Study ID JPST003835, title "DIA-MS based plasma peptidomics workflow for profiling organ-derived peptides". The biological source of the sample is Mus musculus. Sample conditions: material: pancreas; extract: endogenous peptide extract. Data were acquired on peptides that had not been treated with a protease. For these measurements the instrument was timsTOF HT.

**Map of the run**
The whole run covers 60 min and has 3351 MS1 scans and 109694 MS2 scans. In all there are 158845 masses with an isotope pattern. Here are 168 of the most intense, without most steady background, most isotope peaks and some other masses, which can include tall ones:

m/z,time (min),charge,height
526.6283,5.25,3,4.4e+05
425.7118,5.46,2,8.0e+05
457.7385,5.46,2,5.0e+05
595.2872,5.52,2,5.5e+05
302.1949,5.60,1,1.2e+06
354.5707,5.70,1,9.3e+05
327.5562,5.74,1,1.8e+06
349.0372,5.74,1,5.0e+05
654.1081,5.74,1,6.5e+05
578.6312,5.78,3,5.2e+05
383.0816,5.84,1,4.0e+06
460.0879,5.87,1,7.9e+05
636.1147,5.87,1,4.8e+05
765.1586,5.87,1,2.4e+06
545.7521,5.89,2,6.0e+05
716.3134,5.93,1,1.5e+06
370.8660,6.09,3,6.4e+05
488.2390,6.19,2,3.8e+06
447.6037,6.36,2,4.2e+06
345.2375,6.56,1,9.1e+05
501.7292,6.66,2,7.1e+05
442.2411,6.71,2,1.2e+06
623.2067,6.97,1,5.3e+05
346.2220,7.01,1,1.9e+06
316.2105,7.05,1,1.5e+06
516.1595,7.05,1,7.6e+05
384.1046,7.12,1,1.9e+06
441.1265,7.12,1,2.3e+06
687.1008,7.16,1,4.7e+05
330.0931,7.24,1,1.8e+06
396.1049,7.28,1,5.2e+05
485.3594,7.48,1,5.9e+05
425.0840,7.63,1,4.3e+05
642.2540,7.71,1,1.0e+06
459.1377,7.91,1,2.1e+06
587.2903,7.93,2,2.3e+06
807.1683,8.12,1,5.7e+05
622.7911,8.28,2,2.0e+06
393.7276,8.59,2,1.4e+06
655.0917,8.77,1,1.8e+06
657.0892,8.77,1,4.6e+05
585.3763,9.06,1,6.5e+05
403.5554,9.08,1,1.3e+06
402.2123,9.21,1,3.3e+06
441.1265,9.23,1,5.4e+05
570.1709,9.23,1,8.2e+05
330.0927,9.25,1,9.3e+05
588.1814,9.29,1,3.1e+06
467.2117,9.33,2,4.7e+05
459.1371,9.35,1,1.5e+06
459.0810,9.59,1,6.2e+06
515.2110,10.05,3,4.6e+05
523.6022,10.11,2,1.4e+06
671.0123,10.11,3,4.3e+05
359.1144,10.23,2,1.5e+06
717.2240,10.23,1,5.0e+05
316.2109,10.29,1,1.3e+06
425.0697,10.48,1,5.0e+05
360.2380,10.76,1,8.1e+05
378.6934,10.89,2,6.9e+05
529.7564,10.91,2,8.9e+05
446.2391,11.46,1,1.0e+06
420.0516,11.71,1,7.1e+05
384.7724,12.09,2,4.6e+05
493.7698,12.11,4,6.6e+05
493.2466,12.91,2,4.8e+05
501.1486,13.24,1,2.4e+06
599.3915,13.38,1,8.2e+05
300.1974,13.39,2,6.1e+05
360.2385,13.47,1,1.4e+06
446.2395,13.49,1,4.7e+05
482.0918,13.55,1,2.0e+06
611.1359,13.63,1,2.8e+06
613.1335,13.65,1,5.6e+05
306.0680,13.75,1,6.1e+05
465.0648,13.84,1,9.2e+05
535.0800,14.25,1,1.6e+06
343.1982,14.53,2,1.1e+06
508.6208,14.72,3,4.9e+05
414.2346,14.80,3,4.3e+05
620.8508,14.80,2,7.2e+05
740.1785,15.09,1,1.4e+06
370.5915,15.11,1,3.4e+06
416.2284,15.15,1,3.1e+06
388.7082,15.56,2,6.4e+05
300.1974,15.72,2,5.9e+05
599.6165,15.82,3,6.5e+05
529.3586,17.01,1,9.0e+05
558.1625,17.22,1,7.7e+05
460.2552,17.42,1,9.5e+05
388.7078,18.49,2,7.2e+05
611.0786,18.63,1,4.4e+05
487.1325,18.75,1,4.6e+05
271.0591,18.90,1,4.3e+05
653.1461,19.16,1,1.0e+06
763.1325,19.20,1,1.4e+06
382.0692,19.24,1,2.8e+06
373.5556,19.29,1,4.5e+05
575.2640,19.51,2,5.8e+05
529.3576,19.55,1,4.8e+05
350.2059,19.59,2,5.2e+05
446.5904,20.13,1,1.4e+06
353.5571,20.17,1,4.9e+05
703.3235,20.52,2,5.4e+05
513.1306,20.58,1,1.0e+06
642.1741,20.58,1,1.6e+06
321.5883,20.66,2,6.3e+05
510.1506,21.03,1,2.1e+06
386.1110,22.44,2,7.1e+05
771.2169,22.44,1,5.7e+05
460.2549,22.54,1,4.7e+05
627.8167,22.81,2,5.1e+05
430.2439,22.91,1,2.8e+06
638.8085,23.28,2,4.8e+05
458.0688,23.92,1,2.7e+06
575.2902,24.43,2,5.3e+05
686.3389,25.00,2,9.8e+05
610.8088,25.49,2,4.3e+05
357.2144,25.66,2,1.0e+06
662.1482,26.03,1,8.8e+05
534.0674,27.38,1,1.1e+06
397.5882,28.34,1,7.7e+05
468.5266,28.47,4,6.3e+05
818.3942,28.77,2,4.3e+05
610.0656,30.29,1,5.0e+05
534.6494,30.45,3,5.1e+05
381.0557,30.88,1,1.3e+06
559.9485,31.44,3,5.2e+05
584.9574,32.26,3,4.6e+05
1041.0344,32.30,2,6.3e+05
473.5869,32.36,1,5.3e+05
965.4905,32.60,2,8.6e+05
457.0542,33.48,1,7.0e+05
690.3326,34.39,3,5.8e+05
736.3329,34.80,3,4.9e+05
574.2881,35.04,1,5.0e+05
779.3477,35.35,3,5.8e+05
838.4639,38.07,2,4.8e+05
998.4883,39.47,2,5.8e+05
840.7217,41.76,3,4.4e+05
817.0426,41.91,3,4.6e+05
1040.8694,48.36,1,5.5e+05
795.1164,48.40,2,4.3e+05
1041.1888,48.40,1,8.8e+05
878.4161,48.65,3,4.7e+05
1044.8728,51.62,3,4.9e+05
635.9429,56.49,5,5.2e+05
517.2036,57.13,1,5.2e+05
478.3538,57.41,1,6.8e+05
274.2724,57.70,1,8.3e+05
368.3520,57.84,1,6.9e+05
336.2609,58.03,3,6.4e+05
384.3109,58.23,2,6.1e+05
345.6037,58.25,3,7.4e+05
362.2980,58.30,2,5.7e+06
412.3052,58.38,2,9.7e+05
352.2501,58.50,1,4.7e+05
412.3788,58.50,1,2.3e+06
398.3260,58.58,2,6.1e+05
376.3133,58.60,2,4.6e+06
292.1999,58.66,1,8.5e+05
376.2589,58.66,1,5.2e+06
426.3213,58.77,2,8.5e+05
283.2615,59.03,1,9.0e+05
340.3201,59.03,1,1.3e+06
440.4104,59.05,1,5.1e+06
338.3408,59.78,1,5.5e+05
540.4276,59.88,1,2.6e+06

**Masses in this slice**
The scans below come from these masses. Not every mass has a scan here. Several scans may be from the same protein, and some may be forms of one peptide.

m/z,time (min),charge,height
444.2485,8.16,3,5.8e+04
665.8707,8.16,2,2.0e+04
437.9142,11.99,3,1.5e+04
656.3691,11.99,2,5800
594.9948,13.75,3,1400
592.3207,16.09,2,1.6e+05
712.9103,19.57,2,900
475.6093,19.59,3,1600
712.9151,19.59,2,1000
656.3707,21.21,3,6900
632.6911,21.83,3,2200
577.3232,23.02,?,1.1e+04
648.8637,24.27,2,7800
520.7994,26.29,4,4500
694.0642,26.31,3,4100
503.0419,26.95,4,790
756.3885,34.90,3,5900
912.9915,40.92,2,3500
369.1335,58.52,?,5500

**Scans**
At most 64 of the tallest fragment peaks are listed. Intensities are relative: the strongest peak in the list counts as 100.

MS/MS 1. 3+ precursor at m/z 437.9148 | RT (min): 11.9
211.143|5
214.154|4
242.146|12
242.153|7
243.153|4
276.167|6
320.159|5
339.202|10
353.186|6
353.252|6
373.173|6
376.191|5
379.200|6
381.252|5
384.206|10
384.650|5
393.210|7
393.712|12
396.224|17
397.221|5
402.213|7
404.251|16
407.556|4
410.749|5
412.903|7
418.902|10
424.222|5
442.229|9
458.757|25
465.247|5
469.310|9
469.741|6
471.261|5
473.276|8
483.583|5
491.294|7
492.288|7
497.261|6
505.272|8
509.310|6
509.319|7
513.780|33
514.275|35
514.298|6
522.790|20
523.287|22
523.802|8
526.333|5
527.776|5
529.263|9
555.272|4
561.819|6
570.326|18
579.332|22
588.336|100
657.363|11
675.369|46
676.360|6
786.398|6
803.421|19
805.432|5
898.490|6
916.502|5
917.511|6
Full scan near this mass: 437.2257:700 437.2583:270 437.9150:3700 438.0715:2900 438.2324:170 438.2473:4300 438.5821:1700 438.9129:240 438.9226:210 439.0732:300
Annotated peaks: 404.251 is y(3) +KEK; 588.336 is y(5) +PS; 675.369 is y(6) +S; 803.421 is y(7) +Q; 402.213 is y(7)++; 916.502 is y(8) +L; 458.757 is y(8)++; 522.790 is y(9)++ +Q; 579.332 is y(10)++ +I; 396.224 is b(4); 509.310 is b(5) +L; 473.276 is y(4)-H2O; 570.326 is y(5)-H2O; 657.363 is y(6)-H2O; 786.398 is y(7)-NH3; 393.210 is y(7)-H2O++; 898.490 is y(8)-H2O; 513.780 is y(9)-H2O++; 514.275 is y(9)-NH3++; 379.200 is b(4)-NH3; 491.294 is b(5)-H2O; 492.288 is b(5)-NH3; 211.143 is int. PI; 339.202 is int. PIQ; 442.229 is int. PSKE; 523.287 is y(9)++ iso1; 917.511 is y(8) iso1
Interpretation: GPIQLQSPSKEK
Posterior probability: 99%
From: Scavenger receptor cysteine-rich domain-containing protein DMBT1 (Dmbt1, Q60997)

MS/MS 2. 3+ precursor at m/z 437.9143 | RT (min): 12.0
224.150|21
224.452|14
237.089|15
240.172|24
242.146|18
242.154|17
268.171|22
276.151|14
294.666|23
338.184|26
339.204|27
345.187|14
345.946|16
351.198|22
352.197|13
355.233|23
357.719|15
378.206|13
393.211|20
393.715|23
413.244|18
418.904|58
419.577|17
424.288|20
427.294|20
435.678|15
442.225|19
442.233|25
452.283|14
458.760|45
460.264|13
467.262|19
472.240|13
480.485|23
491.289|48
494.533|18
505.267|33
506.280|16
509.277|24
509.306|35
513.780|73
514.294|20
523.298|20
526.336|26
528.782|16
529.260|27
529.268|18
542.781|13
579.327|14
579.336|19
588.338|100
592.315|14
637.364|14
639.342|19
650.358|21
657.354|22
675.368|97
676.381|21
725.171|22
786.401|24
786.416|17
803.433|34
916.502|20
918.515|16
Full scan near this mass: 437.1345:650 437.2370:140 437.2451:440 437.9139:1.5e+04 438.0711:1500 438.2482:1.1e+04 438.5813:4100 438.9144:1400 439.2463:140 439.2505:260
Same precursor as scan 1 and at about the same time. Recurring here: that scan's b(5), y(5), y(6), y(7), y(8), y(8)++ and y(10)++.
Annotated peaks: 276.151 is y(2) +EK; 491.289 is y(4) +SK; 588.338 is y(5) +P; 294.666 is y(5)++; 675.368 is y(6) +S; 338.184 is y(6)++; 803.433 is y(7) +Q; 916.502 is y(8) +L; 458.760 is y(8)++; 579.327 is y(10)++ +IQ; 418.904 is y(11)+++ +P; 509.306 is b(5); 637.364 is b(6) +Q; 657.354 is y(6)-H2O; 786.401 is y(7)-NH3; 393.211 is y(7)-H2O++; 513.780 is y(9)-H2O++; 378.206 is b(4)-H2O; 240.172 is a(3); 339.204 is int. PIQ; 355.233 is int. IQL; 442.225 is int. PSKE; 452.283 is int. PIQL
Interpretation: GPIQLQSPSKEK
Posterior probability: 99%
From: Scavenger receptor cysteine-rich domain-containing protein DMBT1 (Dmbt1, Q60997)

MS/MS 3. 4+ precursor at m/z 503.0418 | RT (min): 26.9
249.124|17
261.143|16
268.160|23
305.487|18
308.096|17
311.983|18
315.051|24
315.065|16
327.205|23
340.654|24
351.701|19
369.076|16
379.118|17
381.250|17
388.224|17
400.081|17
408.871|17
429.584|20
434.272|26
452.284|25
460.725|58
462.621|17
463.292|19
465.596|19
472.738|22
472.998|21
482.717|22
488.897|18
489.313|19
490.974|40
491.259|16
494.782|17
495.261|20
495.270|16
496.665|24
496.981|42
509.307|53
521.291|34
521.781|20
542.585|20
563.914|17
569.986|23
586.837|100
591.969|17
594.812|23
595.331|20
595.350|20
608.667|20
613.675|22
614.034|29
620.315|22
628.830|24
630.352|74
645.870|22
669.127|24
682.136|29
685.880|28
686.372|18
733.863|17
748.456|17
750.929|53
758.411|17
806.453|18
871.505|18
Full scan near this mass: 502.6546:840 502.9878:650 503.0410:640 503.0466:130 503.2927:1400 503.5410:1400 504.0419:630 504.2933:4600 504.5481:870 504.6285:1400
Annotated peaks: 586.837 is y(10)++; 630.352 is y(11)++ +S; 750.929 is y(13)++ +LQ; 871.505 is y(15)++ +IQ; 613.675 is y(16)+++ +P; 268.160 is b(3) +LGP; 381.250 is b(4) +I; 509.307 is b(5) +Q; 685.880 is y(12)-NH3++; 806.453 is y(14)-NH3++; 452.284 is int. PIQL
Interpretation: LGPIQLQSPSKEKRSLDL
Posterior probability: 90%
From: Scavenger receptor cysteine-rich domain-containing protein DMBT1 (Dmbt1, Q60997)

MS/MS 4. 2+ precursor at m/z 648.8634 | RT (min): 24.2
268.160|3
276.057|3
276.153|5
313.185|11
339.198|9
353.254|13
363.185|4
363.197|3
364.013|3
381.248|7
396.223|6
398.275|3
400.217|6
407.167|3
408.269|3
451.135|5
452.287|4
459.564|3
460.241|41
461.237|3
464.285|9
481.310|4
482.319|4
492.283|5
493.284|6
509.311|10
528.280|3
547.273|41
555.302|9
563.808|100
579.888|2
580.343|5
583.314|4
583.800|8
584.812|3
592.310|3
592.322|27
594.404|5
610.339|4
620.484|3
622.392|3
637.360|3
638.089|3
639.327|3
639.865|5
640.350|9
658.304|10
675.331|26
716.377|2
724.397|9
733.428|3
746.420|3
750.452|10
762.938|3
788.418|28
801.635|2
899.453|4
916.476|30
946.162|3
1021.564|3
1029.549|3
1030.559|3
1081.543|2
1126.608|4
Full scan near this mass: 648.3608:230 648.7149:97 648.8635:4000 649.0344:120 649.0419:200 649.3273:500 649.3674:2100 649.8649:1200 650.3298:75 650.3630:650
Compared with scan 3, this peptide measures about 712.43 Da lighter. Shared peaks include that scan's b(3), b(4) and b(5).
Annotated peaks: 276.153 is y(2) +KE; 363.185 is y(3) +S; 460.241 is y(4) +P; 547.273 is y(5) +S; 675.331 is y(6) +Q; 788.418 is y(7) +L; 916.476 is y(8) +Q; 1029.549 is y(9) +I; 1126.608 is y(10) +P; 563.808 is y(10)++; 592.322 is y(11)++ +G; 268.160 is b(3) +LGP; 381.248 is b(4) +I; 509.311 is b(5) +Q; 622.392 is b(6) +L; 750.452 is b(7) +Q; 1021.564 is b(10) +SPS; 658.304 is y(6)-NH3; 899.453 is y(8)-NH3; 555.302 is y(10)-NH3++; 583.314 is y(11)-H2O++; 583.800 is y(11)-NH3++; 492.283 is b(5)-NH3; 733.428 is b(7)-NH3; 353.254 is a(4); 481.310 is a(5); 639.865 is precursor-H2O++; 640.350 is precursor-NH3++; 313.185 is int. PSK; 396.223 is int. GPIQ; 400.217 is int. SPSK; 452.287 is int. PIQL; 580.343 is int. PIQLQ; 1030.559 is y(9) iso1
Interpretation: LGPIQLQSPSKE
Posterior probability: 99%
From: Scavenger receptor cysteine-rich domain-containing protein DMBT1 (Dmbt1, Q60997)

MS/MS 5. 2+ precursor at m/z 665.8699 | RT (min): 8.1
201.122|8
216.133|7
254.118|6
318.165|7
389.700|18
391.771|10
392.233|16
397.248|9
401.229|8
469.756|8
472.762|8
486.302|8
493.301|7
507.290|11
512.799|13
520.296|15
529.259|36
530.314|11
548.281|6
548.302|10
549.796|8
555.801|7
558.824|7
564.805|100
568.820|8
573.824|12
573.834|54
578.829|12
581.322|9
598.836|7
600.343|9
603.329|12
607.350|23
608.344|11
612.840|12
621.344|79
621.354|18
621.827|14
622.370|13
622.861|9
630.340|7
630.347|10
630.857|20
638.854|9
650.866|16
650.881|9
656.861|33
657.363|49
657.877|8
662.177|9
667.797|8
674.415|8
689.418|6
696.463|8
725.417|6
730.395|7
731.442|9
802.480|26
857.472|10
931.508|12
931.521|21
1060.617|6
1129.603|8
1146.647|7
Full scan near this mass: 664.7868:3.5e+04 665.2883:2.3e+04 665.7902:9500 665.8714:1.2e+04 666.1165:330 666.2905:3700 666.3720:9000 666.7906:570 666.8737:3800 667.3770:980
Annotated peaks: 318.165 is y(3) +DLA; 802.480 is y(7); 931.521 is y(8) +E; 530.314 is y(9)++ +K; 1146.647 is y(10) +S; 573.824 is y(10)++; 529.259 is b(5); 657.363 is b(6) +K; 507.290 is b(9)++ +RSL; 564.805 is b(10)++ +D; 621.344 is b(11)++ +L; 1129.603 is y(10)-NH3; 254.118 is b(3)-H2O; 555.801 is b(10)-H2O++; 612.840 is b(11)-NH3++; 656.861 is precursor-H2O++; 201.122 is int. SL; 216.133 is int. SK
Interpretation: SPSKEKRSLDLA
Posterior probability: 99%
From: Scavenger receptor cysteine-rich domain-containing protein DMBT1 (Dmbt1, Q60997)

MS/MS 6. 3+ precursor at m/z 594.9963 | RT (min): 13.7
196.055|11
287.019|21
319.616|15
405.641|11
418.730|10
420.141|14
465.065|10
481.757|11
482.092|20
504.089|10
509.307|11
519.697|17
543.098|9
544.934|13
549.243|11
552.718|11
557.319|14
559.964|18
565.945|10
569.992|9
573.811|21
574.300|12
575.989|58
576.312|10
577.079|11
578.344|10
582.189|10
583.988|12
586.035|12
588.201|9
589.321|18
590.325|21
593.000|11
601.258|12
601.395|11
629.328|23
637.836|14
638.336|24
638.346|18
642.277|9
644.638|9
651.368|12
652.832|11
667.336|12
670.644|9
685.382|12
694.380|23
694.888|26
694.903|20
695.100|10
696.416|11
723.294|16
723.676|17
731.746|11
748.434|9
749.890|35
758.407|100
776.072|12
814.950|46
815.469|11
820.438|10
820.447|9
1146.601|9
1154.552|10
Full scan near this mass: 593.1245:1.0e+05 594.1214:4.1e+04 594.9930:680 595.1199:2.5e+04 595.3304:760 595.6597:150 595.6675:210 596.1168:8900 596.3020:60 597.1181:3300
Compared with scan 1, the neutral mass is about 471.24 Da heavier. Recurring here: that scan's b(5). Moved by the same mass, divided by the ion's charge: scan 1's y(6) to 1146.601 (y(10) here), y(7)++ to 637.836 (y(11)++ here), y(8)++ to 694.380 (y(12)++ here), y(9)++ to 758.407 (y(13)++ here), y(10)++ to 814.950 (y(14)++ here).
Annotated peaks: 1146.601 is y(10); 573.811 is y(10)++; 637.836 is y(11)++ +Q; 694.380 is y(12)++ +L; 758.407 is y(13)++ +Q; 814.950 is y(14)++ +I; 575.989 is y(15)+++ +P; 509.307 is b(5); 629.328 is y(11)-NH3++; 749.890 is y(13)-NH3++; 589.321 is precursor-NH3+++; 694.888 is y(12)++ iso1
Interpretation: GPIQLQSPSKEKRSLD
Posterior probability: 90%
From: Scavenger receptor cysteine-rich domain-containing protein DMBT1 (Dmbt1, Q60997)

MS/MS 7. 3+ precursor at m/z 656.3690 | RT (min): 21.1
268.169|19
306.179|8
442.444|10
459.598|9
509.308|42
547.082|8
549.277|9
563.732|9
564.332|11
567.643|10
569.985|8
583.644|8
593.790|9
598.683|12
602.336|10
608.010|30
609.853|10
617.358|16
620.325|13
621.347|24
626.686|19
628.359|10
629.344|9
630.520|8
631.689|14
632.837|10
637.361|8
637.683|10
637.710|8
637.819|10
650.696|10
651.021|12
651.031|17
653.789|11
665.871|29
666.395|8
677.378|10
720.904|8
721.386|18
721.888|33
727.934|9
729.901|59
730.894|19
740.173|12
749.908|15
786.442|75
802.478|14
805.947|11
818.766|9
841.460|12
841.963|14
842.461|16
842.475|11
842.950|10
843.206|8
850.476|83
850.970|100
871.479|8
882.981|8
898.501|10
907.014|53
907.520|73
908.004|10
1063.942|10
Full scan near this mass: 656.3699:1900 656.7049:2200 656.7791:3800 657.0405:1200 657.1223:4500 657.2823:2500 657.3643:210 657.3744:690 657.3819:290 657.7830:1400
Against scan 6, the neutral mass is about 184.12 Da heavier. Shared peaks include that scan's b(5). Moved by the same mass, divided by the ion's charge: that scan's y(10)++ to 665.871 (y(12)++ here), y(11)++ to 729.901 (y(13)++ here), y(12)++ to 786.442 (y(14)++ here), y(13)++ to 850.476 (y(15)++ here), y(14)++ to 907.014 (y(16)++ here).
Annotated peaks: 802.478 is y(7); 665.871 is y(12)++; 729.901 is y(13)++ +Q; 786.442 is y(14)++ +L; 850.476 is y(15)++ +Q; 907.014 is y(16)++ +I; 268.169 is b(3) +GPI; 509.308 is b(5) +QL; 637.361 is b(6) +Q; 882.981 is b(16)++; 721.386 is y(13)-NH3++; 841.460 is y(15)-H2O++; 841.963 is y(15)-NH3++; 898.501 is y(16)-NH3++; 650.696 is precursor-NH3+++; 651.031 is precursor-NH3+++ iso1; 842.461 is y(15)-NH3++ iso1; 850.970 is y(15)++ iso1; 907.520 is y(16)++ iso1
Interpretation: GPIQLQSPSKEKRSLDLA
Posterior probability: 90%
From: Scavenger receptor cysteine-rich domain-containing protein DMBT1 (Dmbt1, Q60997)

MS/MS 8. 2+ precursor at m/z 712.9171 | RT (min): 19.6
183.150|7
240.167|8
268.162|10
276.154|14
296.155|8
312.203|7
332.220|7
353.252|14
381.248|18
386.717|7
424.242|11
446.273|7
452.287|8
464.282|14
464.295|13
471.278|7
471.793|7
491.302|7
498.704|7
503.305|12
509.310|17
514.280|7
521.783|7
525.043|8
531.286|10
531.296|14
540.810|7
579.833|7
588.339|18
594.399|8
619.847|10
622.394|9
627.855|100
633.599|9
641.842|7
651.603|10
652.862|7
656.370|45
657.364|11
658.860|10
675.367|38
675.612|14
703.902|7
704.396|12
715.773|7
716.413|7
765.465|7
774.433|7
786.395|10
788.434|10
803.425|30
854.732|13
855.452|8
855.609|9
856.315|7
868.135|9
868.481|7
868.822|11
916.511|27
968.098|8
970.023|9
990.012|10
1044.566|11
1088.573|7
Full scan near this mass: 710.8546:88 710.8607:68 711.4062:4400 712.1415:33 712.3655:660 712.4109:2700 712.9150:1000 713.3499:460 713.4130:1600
Relative to scan 1, the neutral mass is about 113.10 Da heavier. Shared peaks include scan 1's y(5), y(6), y(7) and y(8). Shifted by that mass: that scan's b(4) to 509.310 (b(5) here), b(5) to 622.394 (b(6) here).
Annotated peaks: 276.154 is y(2) +EK; 588.339 is y(5) +PSK; 675.367 is y(6) +S; 803.425 is y(7) +Q; 916.511 is y(8) +L; 1044.566 is y(9) +Q; 627.855 is y(11)++ +PI; 656.370 is y(12)++ +G; 268.162 is b(3) +LGP; 381.248 is b(4) +I; 509.310 is b(5) +Q; 622.394 is b(6) +L; 657.364 is y(6)-H2O; 786.395 is y(7)-NH3; 514.280 is y(9)-NH3++; 491.302 is b(5)-H2O; 240.167 is a(3); 353.252 is a(4); 594.399 is a(6); 703.902 is precursor-H2O++; 704.396 is precursor-NH3++; 452.287 is int. PIQL
Interpretation: LGPIQLQSPSKEK
Posterior probability: 90%
From: Scavenger receptor cysteine-rich domain-containing protein DMBT1 (Dmbt1, Q60997)

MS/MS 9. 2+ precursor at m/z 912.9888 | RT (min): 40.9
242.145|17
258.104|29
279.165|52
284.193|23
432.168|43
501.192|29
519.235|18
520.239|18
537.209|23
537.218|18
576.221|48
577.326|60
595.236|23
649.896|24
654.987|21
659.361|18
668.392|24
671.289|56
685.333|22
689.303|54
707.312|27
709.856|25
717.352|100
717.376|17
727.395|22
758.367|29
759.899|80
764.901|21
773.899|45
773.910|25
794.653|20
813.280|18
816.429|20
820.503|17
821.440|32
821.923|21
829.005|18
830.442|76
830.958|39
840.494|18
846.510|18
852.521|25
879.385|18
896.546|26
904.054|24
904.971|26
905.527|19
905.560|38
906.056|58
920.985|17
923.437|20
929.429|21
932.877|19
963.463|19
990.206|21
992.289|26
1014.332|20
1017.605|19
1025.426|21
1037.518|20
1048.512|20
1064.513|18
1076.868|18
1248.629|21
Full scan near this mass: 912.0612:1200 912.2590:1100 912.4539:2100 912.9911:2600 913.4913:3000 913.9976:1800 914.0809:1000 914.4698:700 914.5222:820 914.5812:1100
Annotated peaks: 279.165 is y(2) +LF; 577.326 is y(6); 1017.605 is y(11); 537.218 is b(6); 707.312 is b(8) +GL; 879.385 is b(10) +TA; 1064.513 is b(12) +GK; 1248.629 is b(14) +IA; 717.376 is b(17)++ +GAG; 773.910 is b(18)++ +L; 830.442 is b(19)++ +L; 258.104 is b(3)-H2O; 432.168 is b(5)-H2O; 576.221 is b(7)-H2O; 689.303 is b(8)-H2O; 764.901 is b(18)-H2O++; 821.440 is b(19)-H2O++; 821.923 is b(19)-NH3++; 242.145 is int. IAG; 284.193 is int. GLL
Interpretation: STSSSSGLTAGKIAGAGLLF
Posterior probability: 90%
From: MICOS complex subunit Mic60 (Immt, Q8CAQ8)

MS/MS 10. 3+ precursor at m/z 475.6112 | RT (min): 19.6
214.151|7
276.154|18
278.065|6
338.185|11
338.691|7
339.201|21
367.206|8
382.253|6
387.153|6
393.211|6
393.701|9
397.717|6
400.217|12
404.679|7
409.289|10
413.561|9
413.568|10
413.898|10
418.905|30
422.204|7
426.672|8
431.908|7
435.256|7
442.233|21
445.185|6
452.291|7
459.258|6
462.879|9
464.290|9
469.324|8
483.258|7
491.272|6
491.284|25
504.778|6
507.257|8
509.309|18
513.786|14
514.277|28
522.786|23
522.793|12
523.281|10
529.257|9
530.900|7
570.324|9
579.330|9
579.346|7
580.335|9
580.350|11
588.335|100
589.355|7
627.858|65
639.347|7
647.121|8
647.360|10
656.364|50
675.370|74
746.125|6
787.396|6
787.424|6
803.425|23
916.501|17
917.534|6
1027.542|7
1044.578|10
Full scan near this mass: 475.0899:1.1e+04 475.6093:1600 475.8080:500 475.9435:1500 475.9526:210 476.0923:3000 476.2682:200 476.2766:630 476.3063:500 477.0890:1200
Same neutral mass as scan 8, at another charge and at about the same time. The peaks in common include scan 8's y(2), y(5), y(6), y(7), y(8), y(9), y(11)++ and y(12)++.
Annotated peaks: 276.154 is y(2) +EK; 491.284 is y(4) +SK; 588.335 is y(5) +P; 675.370 is y(6) +S; 338.185 is y(6)++; 803.425 is y(7) +Q; 916.501 is y(8) +L; 1044.578 is y(9) +Q; 522.786 is y(9)++; 579.330 is y(10)++ +I; 627.858 is y(11)++ +P; 418.905 is y(11)+++; 656.364 is y(12)++ +G; 509.309 is b(5); 570.324 is y(5)-H2O; 393.211 is y(7)-H2O++; 393.701 is y(7)-NH3++; 1027.542 is y(9)-NH3; 513.786 is y(9)-H2O++; 514.277 is y(9)-NH3++; 647.360 is y(12)-H2O++; 339.201 is int. PIQ; 400.217 is int. SPSK
Interpretation: LGPIQLQSPSKEK
Posterior probability: 99%
From: Scavenger receptor cysteine-rich domain-containing protein DMBT1 (Dmbt1, Q60997)

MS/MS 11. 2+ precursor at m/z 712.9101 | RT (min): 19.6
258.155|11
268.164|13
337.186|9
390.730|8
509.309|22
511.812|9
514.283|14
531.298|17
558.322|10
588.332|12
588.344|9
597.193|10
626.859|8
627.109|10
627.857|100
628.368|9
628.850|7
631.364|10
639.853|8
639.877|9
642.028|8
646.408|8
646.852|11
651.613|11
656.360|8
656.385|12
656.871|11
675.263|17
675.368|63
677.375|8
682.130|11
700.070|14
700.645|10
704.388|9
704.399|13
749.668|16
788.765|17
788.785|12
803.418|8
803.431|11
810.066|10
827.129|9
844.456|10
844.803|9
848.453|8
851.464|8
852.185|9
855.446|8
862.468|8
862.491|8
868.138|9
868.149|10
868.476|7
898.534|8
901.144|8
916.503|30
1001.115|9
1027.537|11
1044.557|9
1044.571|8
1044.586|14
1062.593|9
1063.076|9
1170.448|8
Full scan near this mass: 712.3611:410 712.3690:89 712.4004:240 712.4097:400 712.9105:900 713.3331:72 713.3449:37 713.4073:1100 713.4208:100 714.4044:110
Same neutral mass as scan 10, in a different charge state and at about the same time. Recurring here: that scan's b(5), y(5), y(6), y(7), y(8), y(9), y(11)++ and y(12)++.
Annotated peaks: 588.332 is y(5); 675.368 is y(6) +S; 803.431 is y(7) +Q; 916.503 is y(8) +L; 1044.571 is y(9) +Q; 627.857 is y(11)++ +PI; 656.360 is y(12)++ +G; 268.164 is b(3) +LGP; 509.309 is b(5) +IQ; 639.853 is b(12)++; 1027.537 is y(9)-NH3; 514.283 is y(9)-NH3++; 704.399 is precursor-NH3++
Interpretation: LGPIQLQSPSKEK
Posterior probability: 99%
From: Scavenger receptor cysteine-rich domain-containing protein DMBT1 (Dmbt1, Q60997)

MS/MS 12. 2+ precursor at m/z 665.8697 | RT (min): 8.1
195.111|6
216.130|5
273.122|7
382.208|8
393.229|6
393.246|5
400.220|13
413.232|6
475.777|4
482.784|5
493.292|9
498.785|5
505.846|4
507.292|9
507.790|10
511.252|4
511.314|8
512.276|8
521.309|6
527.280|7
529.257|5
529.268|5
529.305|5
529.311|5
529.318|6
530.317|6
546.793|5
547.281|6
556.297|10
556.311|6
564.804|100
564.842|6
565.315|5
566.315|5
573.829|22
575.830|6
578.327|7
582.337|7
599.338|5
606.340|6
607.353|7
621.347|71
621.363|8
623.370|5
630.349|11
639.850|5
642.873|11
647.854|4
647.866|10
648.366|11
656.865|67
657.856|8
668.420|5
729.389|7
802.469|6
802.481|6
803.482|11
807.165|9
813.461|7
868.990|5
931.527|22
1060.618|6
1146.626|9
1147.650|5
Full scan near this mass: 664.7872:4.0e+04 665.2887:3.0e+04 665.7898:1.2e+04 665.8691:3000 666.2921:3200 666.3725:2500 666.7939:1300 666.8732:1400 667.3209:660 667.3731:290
Same precursor as scan 5 and at about the same time. The peaks in common include that scan's b(5), b(9)++, b(10)++, b(11)++, y(7), y(8), y(9)++ and y(10)++.
Annotated peaks: 802.481 is y(7); 931.527 is y(8) +E; 530.317 is y(9)++ +K; 573.829 is y(10)++ +S; 400.220 is b(4); 529.257 is b(5) +E; 813.461 is b(7) +KR; 507.292 is b(9)++ +SL; 564.804 is b(10)++ +D; 621.347 is b(11)++ +L; 393.229 is y(7)-NH3++; 521.309 is y(9)-H2O++; 565.315 is y(10)-NH3++; 382.208 is b(4)-H2O; 511.252 is b(5)-H2O; 498.785 is b(9)-NH3++; 556.297 is b(10)-NH3++; 656.865 is precursor-H2O++; 507.790 is b(9)++ iso1
Interpretation: SPSKEKRSLDLA
Posterior probability: 99%
From: Scavenger receptor cysteine-rich domain-containing protein DMBT1 (Dmbt1, Q60997)

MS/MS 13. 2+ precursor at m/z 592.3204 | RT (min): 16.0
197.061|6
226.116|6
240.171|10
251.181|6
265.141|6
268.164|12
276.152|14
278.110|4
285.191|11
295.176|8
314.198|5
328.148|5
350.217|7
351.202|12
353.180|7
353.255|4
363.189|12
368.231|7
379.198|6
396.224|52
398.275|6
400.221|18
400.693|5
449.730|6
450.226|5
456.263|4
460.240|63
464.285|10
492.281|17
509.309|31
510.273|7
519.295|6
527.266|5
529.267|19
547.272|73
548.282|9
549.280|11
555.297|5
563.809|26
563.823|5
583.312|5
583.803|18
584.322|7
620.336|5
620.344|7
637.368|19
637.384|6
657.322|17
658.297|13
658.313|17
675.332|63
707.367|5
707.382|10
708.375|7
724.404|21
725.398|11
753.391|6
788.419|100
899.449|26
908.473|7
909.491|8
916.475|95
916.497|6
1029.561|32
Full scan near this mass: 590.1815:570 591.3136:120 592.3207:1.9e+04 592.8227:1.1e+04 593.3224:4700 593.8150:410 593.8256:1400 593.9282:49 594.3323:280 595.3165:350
Relative to scan 4, the neutral mass is about 113.09 Da lighter. Shared peaks include that scan's y(3), y(4), y(5), y(6), y(7), y(8), y(9) and y(10)++. Shifted by that mass: that scan's b(4) to 268.164 (b(3) here), b(5) to 396.224 (b(4) here), b(6) to 509.309 (b(5) here), b(7) to 637.368 (b(6) here), b(10) to 908.473 (b(9) here).
Annotated peaks: 276.152 is y(2) +KE; 363.189 is y(3) +S; 460.240 is y(4) +P; 547.272 is y(5) +S; 675.332 is y(6) +Q; 788.419 is y(7) +L; 916.475 is y(8) +Q; 1029.561 is y(9) +I; 563.809 is y(10)++ +P; 268.164 is b(3) +GPI; 396.224 is b(4) +Q; 509.309 is b(5) +L; 637.368 is b(6) +Q; 724.404 is b(7) +S; 908.473 is b(9) +PS; 529.267 is y(5)-H2O; 657.322 is y(6)-H2O; 658.297 is y(6)-NH3; 899.449 is y(8)-NH3; 449.730 is y(8)-H2O++; 450.226 is y(8)-NH3++; 555.297 is y(10)-NH3++; 379.198 is b(4)-NH3; 492.281 is b(5)-NH3; 620.344 is b(6)-NH3; 707.367 is b(7)-NH3; 510.273 is b(10)-NH3++; 240.171 is a(3); 368.231 is a(4); 583.312 is precursor-H2O++; 583.803 is precursor-NH3++; 400.221 is int. SPSK
Interpretation: GPIQLQSPSKE
Posterior probability: 99%
From: Scavenger receptor cysteine-rich domain-containing protein DMBT1 (Dmbt1, Q60997)

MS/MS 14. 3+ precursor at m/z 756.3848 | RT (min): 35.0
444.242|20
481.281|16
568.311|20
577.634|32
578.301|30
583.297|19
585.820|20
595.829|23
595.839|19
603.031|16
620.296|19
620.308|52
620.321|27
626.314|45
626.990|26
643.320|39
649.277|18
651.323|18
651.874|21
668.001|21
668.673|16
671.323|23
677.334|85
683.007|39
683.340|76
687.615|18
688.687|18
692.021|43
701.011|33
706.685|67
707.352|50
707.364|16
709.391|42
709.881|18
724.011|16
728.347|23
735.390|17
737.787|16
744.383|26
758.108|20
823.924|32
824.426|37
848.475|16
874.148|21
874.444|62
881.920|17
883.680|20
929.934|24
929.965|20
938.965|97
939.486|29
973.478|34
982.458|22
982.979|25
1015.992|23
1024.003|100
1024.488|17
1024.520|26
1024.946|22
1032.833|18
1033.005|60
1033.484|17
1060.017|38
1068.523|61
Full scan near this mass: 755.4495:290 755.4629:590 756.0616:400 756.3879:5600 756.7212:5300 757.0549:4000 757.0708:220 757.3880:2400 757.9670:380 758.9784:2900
Annotated peaks: 444.242 is b(4); 735.390 is b(7) +PGH; 848.475 is b(8) +I; 481.281 is b(9)++ +L; 651.874 is b(12)++ +LDI; 709.391 is b(13)++ +D; 823.924 is b(15)++ +ND; 874.444 is b(16)++ +T; 938.965 is b(17)++ +E; 1033.005 is b(19)++ +ST; 1068.523 is b(20)++ +A; 929.965 is b(17)-H2O++; 973.478 is b(18)-H2O++; 1024.003 is b(19)-H2O++; 1024.488 is b(19)-NH3++; 1060.017 is b(20)-NH3++; 824.426 is b(15)++ iso1
Interpretation: SKEVPGHILLDIDNDTESTAL
Posterior probability: 99%
From: Rho GTPase-activating protein 17 (Arhgap17, Q3UIA2)

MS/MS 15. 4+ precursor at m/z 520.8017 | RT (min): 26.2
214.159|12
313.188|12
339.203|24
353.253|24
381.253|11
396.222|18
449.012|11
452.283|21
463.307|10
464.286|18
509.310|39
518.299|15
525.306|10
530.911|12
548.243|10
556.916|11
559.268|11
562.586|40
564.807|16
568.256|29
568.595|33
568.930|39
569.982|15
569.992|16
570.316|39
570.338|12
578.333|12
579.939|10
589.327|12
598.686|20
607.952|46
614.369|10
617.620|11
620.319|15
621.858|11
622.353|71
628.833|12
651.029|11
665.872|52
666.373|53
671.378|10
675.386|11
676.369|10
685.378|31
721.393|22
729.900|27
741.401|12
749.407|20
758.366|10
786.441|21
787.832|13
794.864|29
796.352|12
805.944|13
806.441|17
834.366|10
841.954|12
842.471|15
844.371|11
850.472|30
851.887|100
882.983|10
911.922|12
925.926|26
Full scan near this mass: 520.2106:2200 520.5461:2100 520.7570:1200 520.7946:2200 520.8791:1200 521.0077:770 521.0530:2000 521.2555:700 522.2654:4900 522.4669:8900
Relative to scan 3, the neutral mass is about 71.04 Da heavier. Shared peaks include scan 3's b(4) and b(5). Shifted by that mass, divided by the ion's charge: scan 3's y(10)++ to 622.353 (y(11)++ here), y(11)++ to 665.872 (y(12)++ here), y(13)++ to 786.441 (y(14)++ here).
Annotated peaks: 622.353 is y(11)++; 665.872 is y(12)++ +S; 729.900 is y(13)++ +Q; 786.441 is y(14)++ +L; 850.472 is y(15)++ +Q; 381.253 is b(4); 509.310 is b(5) +Q; 721.393 is y(13)-NH3++; 841.954 is y(15)-NH3++; 353.253 is a(4); 313.188 is int. PSK; 339.203 is int. PIQ; 396.222 is int. GPIQ; 666.373 is y(12)++ iso1
Interpretation: LGPIQLQSPSKEKRSLDLA
Posterior probability: 90%
From: Scavenger receptor cysteine-rich domain-containing protein DMBT1 (Dmbt1, Q60997)

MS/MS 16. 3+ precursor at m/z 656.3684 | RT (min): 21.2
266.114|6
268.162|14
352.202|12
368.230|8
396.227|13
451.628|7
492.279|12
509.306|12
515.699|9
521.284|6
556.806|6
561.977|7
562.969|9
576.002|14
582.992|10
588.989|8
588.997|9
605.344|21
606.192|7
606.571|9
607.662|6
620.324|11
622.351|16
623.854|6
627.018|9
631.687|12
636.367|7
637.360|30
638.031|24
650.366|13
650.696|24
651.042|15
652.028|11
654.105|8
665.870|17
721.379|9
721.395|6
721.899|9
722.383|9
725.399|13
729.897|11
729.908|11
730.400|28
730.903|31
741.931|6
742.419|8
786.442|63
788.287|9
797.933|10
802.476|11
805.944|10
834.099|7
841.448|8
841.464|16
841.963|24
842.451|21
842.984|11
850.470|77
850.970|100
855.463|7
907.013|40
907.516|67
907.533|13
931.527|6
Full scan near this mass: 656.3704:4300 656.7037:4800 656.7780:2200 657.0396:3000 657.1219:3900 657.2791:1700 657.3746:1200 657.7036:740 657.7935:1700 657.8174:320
Same precursor as scan 7 and at about the same time. Shared peaks include scan 7's b(5), b(6), y(7), y(12)++, y(13)++, y(14)++, y(15)++ and y(16)++.
Annotated peaks: 802.476 is y(7); 931.527 is y(8) +E; 622.351 is y(11)++ +PSK; 665.870 is y(12)++ +S; 729.897 is y(13)++ +Q; 786.442 is y(14)++ +L; 850.470 is y(15)++ +Q; 907.013 is y(16)++ +I; 268.162 is b(3) +GPI; 396.227 is b(4) +Q; 509.306 is b(5) +L; 637.360 is b(6) +Q; 725.399 is b(13)++; 721.379 is y(13)-NH3++; 841.464 is y(15)-H2O++; 841.963 is y(15)-NH3++; 492.279 is b(5)-NH3; 368.230 is a(4); 650.366 is precursor-H2O+++; 650.696 is precursor-NH3+++; 850.970 is y(15)++ iso1; 907.516 is y(16)++ iso1
Interpretation: GPIQLQSPSKEKRSLDLA
Posterior probability: 99%
From: Scavenger receptor cysteine-rich domain-containing protein DMBT1 (Dmbt1, Q60997)

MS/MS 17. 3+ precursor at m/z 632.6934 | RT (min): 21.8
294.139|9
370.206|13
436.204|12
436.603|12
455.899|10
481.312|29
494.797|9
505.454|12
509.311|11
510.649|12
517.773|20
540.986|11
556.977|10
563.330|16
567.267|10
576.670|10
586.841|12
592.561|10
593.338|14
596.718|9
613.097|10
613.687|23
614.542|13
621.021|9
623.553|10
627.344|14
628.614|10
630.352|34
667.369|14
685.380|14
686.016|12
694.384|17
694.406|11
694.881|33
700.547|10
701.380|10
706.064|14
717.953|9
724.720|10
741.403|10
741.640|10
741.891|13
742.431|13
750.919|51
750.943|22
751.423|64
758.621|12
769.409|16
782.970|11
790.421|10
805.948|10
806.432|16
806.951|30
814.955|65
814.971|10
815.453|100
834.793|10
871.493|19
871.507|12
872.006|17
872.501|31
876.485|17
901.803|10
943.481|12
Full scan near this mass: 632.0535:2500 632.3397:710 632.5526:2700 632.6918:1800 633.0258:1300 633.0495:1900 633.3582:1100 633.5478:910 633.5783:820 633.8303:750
Compared with scan 16, this peptide measures about 71.02 Da lighter. The peaks in common include that scan's b(5). Shifted by that mass, divided by the ion's charge: that scan's y(11)++ to 586.841 (y(10)++ here), y(12)++ to 630.352 (y(11)++ here), y(13)++ to 694.384 (y(12)++ here), y(14)++ to 750.919 (y(13)++ here), y(15)++ to 814.955 (y(14)++ here).
Annotated peaks: 494.797 is y(8)++; 586.841 is y(10)++ +PS; 630.352 is y(11)++ +S; 694.384 is y(12)++ +Q; 750.919 is y(13)++ +L; 814.955 is y(14)++ +Q; 871.493 is y(15)++ +I; 613.687 is y(16)+++ +P; 509.311 is b(5); 685.380 is y(12)-H2O++; 805.948 is y(14)-H2O++; 806.432 is y(14)-NH3++; 481.312 is a(5); 751.423 is y(13)++ iso1; 815.453 is y(14)++ iso1
Interpretation: GPIQLQSPSKEKRSLDL
Posterior probability: 90%
From: Scavenger receptor cysteine-rich domain-containing protein DMBT1 (Dmbt1, Q60997)

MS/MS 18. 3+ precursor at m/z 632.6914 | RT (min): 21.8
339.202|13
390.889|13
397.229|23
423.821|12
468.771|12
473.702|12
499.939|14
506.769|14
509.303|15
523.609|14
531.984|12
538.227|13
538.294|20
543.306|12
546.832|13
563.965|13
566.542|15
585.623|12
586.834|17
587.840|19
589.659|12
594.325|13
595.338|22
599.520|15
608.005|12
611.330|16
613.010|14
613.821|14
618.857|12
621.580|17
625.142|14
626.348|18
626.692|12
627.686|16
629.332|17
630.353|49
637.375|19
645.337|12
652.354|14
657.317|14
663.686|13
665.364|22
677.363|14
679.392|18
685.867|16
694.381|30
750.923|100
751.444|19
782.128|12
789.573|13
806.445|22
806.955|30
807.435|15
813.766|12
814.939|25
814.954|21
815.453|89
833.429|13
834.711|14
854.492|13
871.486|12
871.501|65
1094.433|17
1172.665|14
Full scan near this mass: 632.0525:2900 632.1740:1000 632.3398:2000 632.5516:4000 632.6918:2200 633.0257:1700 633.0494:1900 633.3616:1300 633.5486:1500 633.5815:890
Same precursor as scan 17 and at about the same time. Shared peaks include scan 17's y(10)++, y(11)++, y(12)++, y(13)++, y(14)++ and y(15)++.
Annotated peaks: 1172.665 is y(10); 586.834 is y(10)++; 630.353 is y(11)++ +S; 694.381 is y(12)++ +Q; 750.923 is y(13)++ +L; 814.954 is y(14)++ +Q; 871.501 is y(15)++ +I; 685.867 is y(12)-NH3++; 806.445 is y(14)-NH3++; 626.692 is precursor-H2O+++; 339.202 is int. PIQ
Interpretation: GPIQLQSPSKEKRSLDL
Posterior probability: 90%
From: Scavenger receptor cysteine-rich domain-containing protein DMBT1 (Dmbt1, Q60997)

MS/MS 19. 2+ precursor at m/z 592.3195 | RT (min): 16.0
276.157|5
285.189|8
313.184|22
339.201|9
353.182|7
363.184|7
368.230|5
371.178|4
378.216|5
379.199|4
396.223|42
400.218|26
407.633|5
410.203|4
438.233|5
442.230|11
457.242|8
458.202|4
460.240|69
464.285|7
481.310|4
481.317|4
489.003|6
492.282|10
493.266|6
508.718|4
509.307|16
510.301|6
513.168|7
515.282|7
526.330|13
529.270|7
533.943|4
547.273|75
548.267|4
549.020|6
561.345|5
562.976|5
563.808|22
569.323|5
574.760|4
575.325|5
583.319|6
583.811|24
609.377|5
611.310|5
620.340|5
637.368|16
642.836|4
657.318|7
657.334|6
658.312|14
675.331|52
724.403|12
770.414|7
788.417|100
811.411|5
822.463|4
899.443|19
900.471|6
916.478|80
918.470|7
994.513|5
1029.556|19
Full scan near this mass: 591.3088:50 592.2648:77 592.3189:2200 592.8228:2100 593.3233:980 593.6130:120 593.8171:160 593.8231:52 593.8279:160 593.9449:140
Same precursor as scan 13 and at about the same time. Recurring here: scan 13's y(3), y(4), y(5), y(6), y(7), y(8), y(9) and y(10)++.
Annotated peaks: 276.157 is y(2) +KE; 363.184 is y(3) +S; 460.240 is y(4) +P; 547.273 is y(5) +S; 675.331 is y(6) +Q; 788.417 is y(7) +L; 916.478 is y(8) +Q; 1029.556 is y(9) +I; 515.282 is y(9)++; 563.808 is y(10)++ +P; 396.223 is b(4); 509.307 is b(5) +L; 637.368 is b(6) +Q; 724.403 is b(7) +S; 442.230 is y(4)-H2O; 529.270 is y(5)-H2O; 657.318 is y(6)-H2O; 658.312 is y(6)-NH3; 770.414 is y(7)-H2O; 899.443 is y(8)-NH3; 378.216 is b(4)-H2O; 379.199 is b(4)-NH3; 492.282 is b(5)-NH3; 620.340 is b(6)-NH3; 368.230 is a(4); 481.317 is a(5); 583.319 is precursor-H2O++; 583.811 is precursor-NH3++; 313.184 is int. PSK; 339.201 is int. PIQ; 400.218 is int. SPSK; 457.242 is int. QLQS
Interpretation: GPIQLQSPSKE
Posterior probability: 99%
From: Scavenger receptor cysteine-rich domain-containing protein DMBT1 (Dmbt1, Q60997)

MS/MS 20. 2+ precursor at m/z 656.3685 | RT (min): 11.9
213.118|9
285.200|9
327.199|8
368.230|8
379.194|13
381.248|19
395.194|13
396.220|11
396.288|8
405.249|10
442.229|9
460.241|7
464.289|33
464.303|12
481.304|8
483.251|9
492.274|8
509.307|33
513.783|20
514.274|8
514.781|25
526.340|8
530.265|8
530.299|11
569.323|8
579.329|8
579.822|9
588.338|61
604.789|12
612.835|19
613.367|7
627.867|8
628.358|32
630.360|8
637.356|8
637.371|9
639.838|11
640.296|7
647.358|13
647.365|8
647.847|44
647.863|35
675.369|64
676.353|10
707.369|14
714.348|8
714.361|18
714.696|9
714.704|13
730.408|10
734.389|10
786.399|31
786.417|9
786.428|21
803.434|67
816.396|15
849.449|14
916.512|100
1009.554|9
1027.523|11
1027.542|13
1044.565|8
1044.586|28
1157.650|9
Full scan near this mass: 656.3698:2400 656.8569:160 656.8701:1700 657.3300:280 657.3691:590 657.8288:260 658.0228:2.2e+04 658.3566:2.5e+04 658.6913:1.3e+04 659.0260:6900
The same neutral mass as scan 1, in a different charge state and at about the same time. Shared peaks include that scan's b(4), b(5), y(5), y(6), y(7), y(8) and y(10)++.
Annotated peaks: 588.338 is y(5); 675.369 is y(6) +S; 803.434 is y(7) +Q; 916.512 is y(8) +L; 1044.565 is y(9) +Q; 1157.650 is y(10) +I; 579.329 is y(10)++; 627.867 is y(11)++ +P; 396.220 is b(4); 509.307 is b(5) +L; 637.371 is b(6) +Q; 786.399 is y(7)-NH3; 1027.542 is y(9)-NH3; 513.783 is y(9)-H2O++; 514.274 is y(9)-NH3++; 379.194 is b(4)-NH3; 492.274 is b(5)-NH3; 707.369 is b(7)-NH3; 368.230 is a(4); 647.365 is precursor-H2O++; 647.847 is precursor-NH3++; 442.229 is int. PSKE
Interpretation: GPIQLQSPSKEK
Posterior probability: 99%
From: Scavenger receptor cysteine-rich domain-containing protein DMBT1 (Dmbt1, Q60997)

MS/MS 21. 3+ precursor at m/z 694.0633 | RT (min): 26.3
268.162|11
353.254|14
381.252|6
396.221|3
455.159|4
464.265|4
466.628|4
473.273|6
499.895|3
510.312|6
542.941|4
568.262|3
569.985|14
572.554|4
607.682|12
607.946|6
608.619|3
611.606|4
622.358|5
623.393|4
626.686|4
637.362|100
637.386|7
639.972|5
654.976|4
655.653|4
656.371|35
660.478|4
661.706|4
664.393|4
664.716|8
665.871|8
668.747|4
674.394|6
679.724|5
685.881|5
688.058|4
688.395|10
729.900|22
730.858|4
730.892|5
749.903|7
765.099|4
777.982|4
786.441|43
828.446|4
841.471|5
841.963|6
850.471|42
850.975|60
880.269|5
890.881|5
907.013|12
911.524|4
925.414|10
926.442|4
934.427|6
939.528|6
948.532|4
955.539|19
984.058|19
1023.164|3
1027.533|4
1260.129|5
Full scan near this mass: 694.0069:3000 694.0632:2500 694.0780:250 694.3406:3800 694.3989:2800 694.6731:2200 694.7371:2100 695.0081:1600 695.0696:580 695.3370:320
The same neutral mass as scan 15, in a different charge state and at about the same time. Shared peaks include scan 15's b(4), y(11)++, y(12)++, y(13)++, y(14)++ and y(15)++.
Annotated peaks: 622.358 is y(11)++; 665.871 is y(12)++ +S; 729.900 is y(13)++ +Q; 786.441 is y(14)++ +L; 850.471 is y(15)++ +Q; 907.013 is y(16)++ +I; 955.539 is y(17)++ +P; 637.362 is y(17)+++; 984.058 is y(18)++ +G; 268.162 is b(3) +LGP; 381.252 is b(4) +I; 939.528 is b(17)++; 656.371 is y(6)-H2O; 841.471 is y(15)-H2O++; 841.963 is y(15)-NH3++; 353.254 is a(4); 688.058 is precursor-H2O+++; 688.395 is precursor-NH3+++; 396.221 is int. GPIQ; 473.273 is int. SKEK; 850.975 is y(15)++ iso1
Interpretation: LGPIQLQSPSKEKRSLDLA
Posterior probability: 99%
From: Scavenger receptor cysteine-rich domain-containing protein DMBT1 (Dmbt1, Q60997)

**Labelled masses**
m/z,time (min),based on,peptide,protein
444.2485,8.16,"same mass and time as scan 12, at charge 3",SPSKEKRSLDLA,Dmbt1
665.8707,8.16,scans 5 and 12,SPSKEKRSLDLA,Dmbt1
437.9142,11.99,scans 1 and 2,GPIQLQSPSKEK,Dmbt1
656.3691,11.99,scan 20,GPIQLQSPSKEK,Dmbt1
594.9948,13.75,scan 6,GPIQLQSPSKEKRSLD,Dmbt1
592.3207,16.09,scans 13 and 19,GPIQLQSPSKE,Dmbt1
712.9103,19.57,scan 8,LGPIQLQSPSKEK,Dmbt1
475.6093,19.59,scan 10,LGPIQLQSPSKEK,Dmbt1
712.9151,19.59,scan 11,LGPIQLQSPSKEK,Dmbt1
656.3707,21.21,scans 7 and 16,GPIQLQSPSKEKRSLDLA,Dmbt1
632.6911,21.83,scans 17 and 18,GPIQLQSPSKEKRSLDL,Dmbt1
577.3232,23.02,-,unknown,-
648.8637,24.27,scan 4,LGPIQLQSPSKE,Dmbt1
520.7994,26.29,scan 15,LGPIQLQSPSKEKRSLDLA,Dmbt1
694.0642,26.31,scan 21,LGPIQLQSPSKEKRSLDLA,Dmbt1
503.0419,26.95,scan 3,LGPIQLQSPSKEKRSLDL,Dmbt1
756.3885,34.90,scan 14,SKEVPGHILLDIDNDTESTAL,Arhgap17
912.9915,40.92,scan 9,STSSSSGLTAGKIAGAGLLF,Immt
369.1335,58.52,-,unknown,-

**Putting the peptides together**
- Scans 1, 2, 3, 4, 5, 6, 7, 8, 10, 11, 12, 13, 15, 16, 17, 18, 19, 20 and 21: 10 peptides of Scavenger receptor cysteine-rich domain-containing protein DMBT1 (Dmbt1, Q60997). These scans cover residues 2015-2033 of its 2085 residues.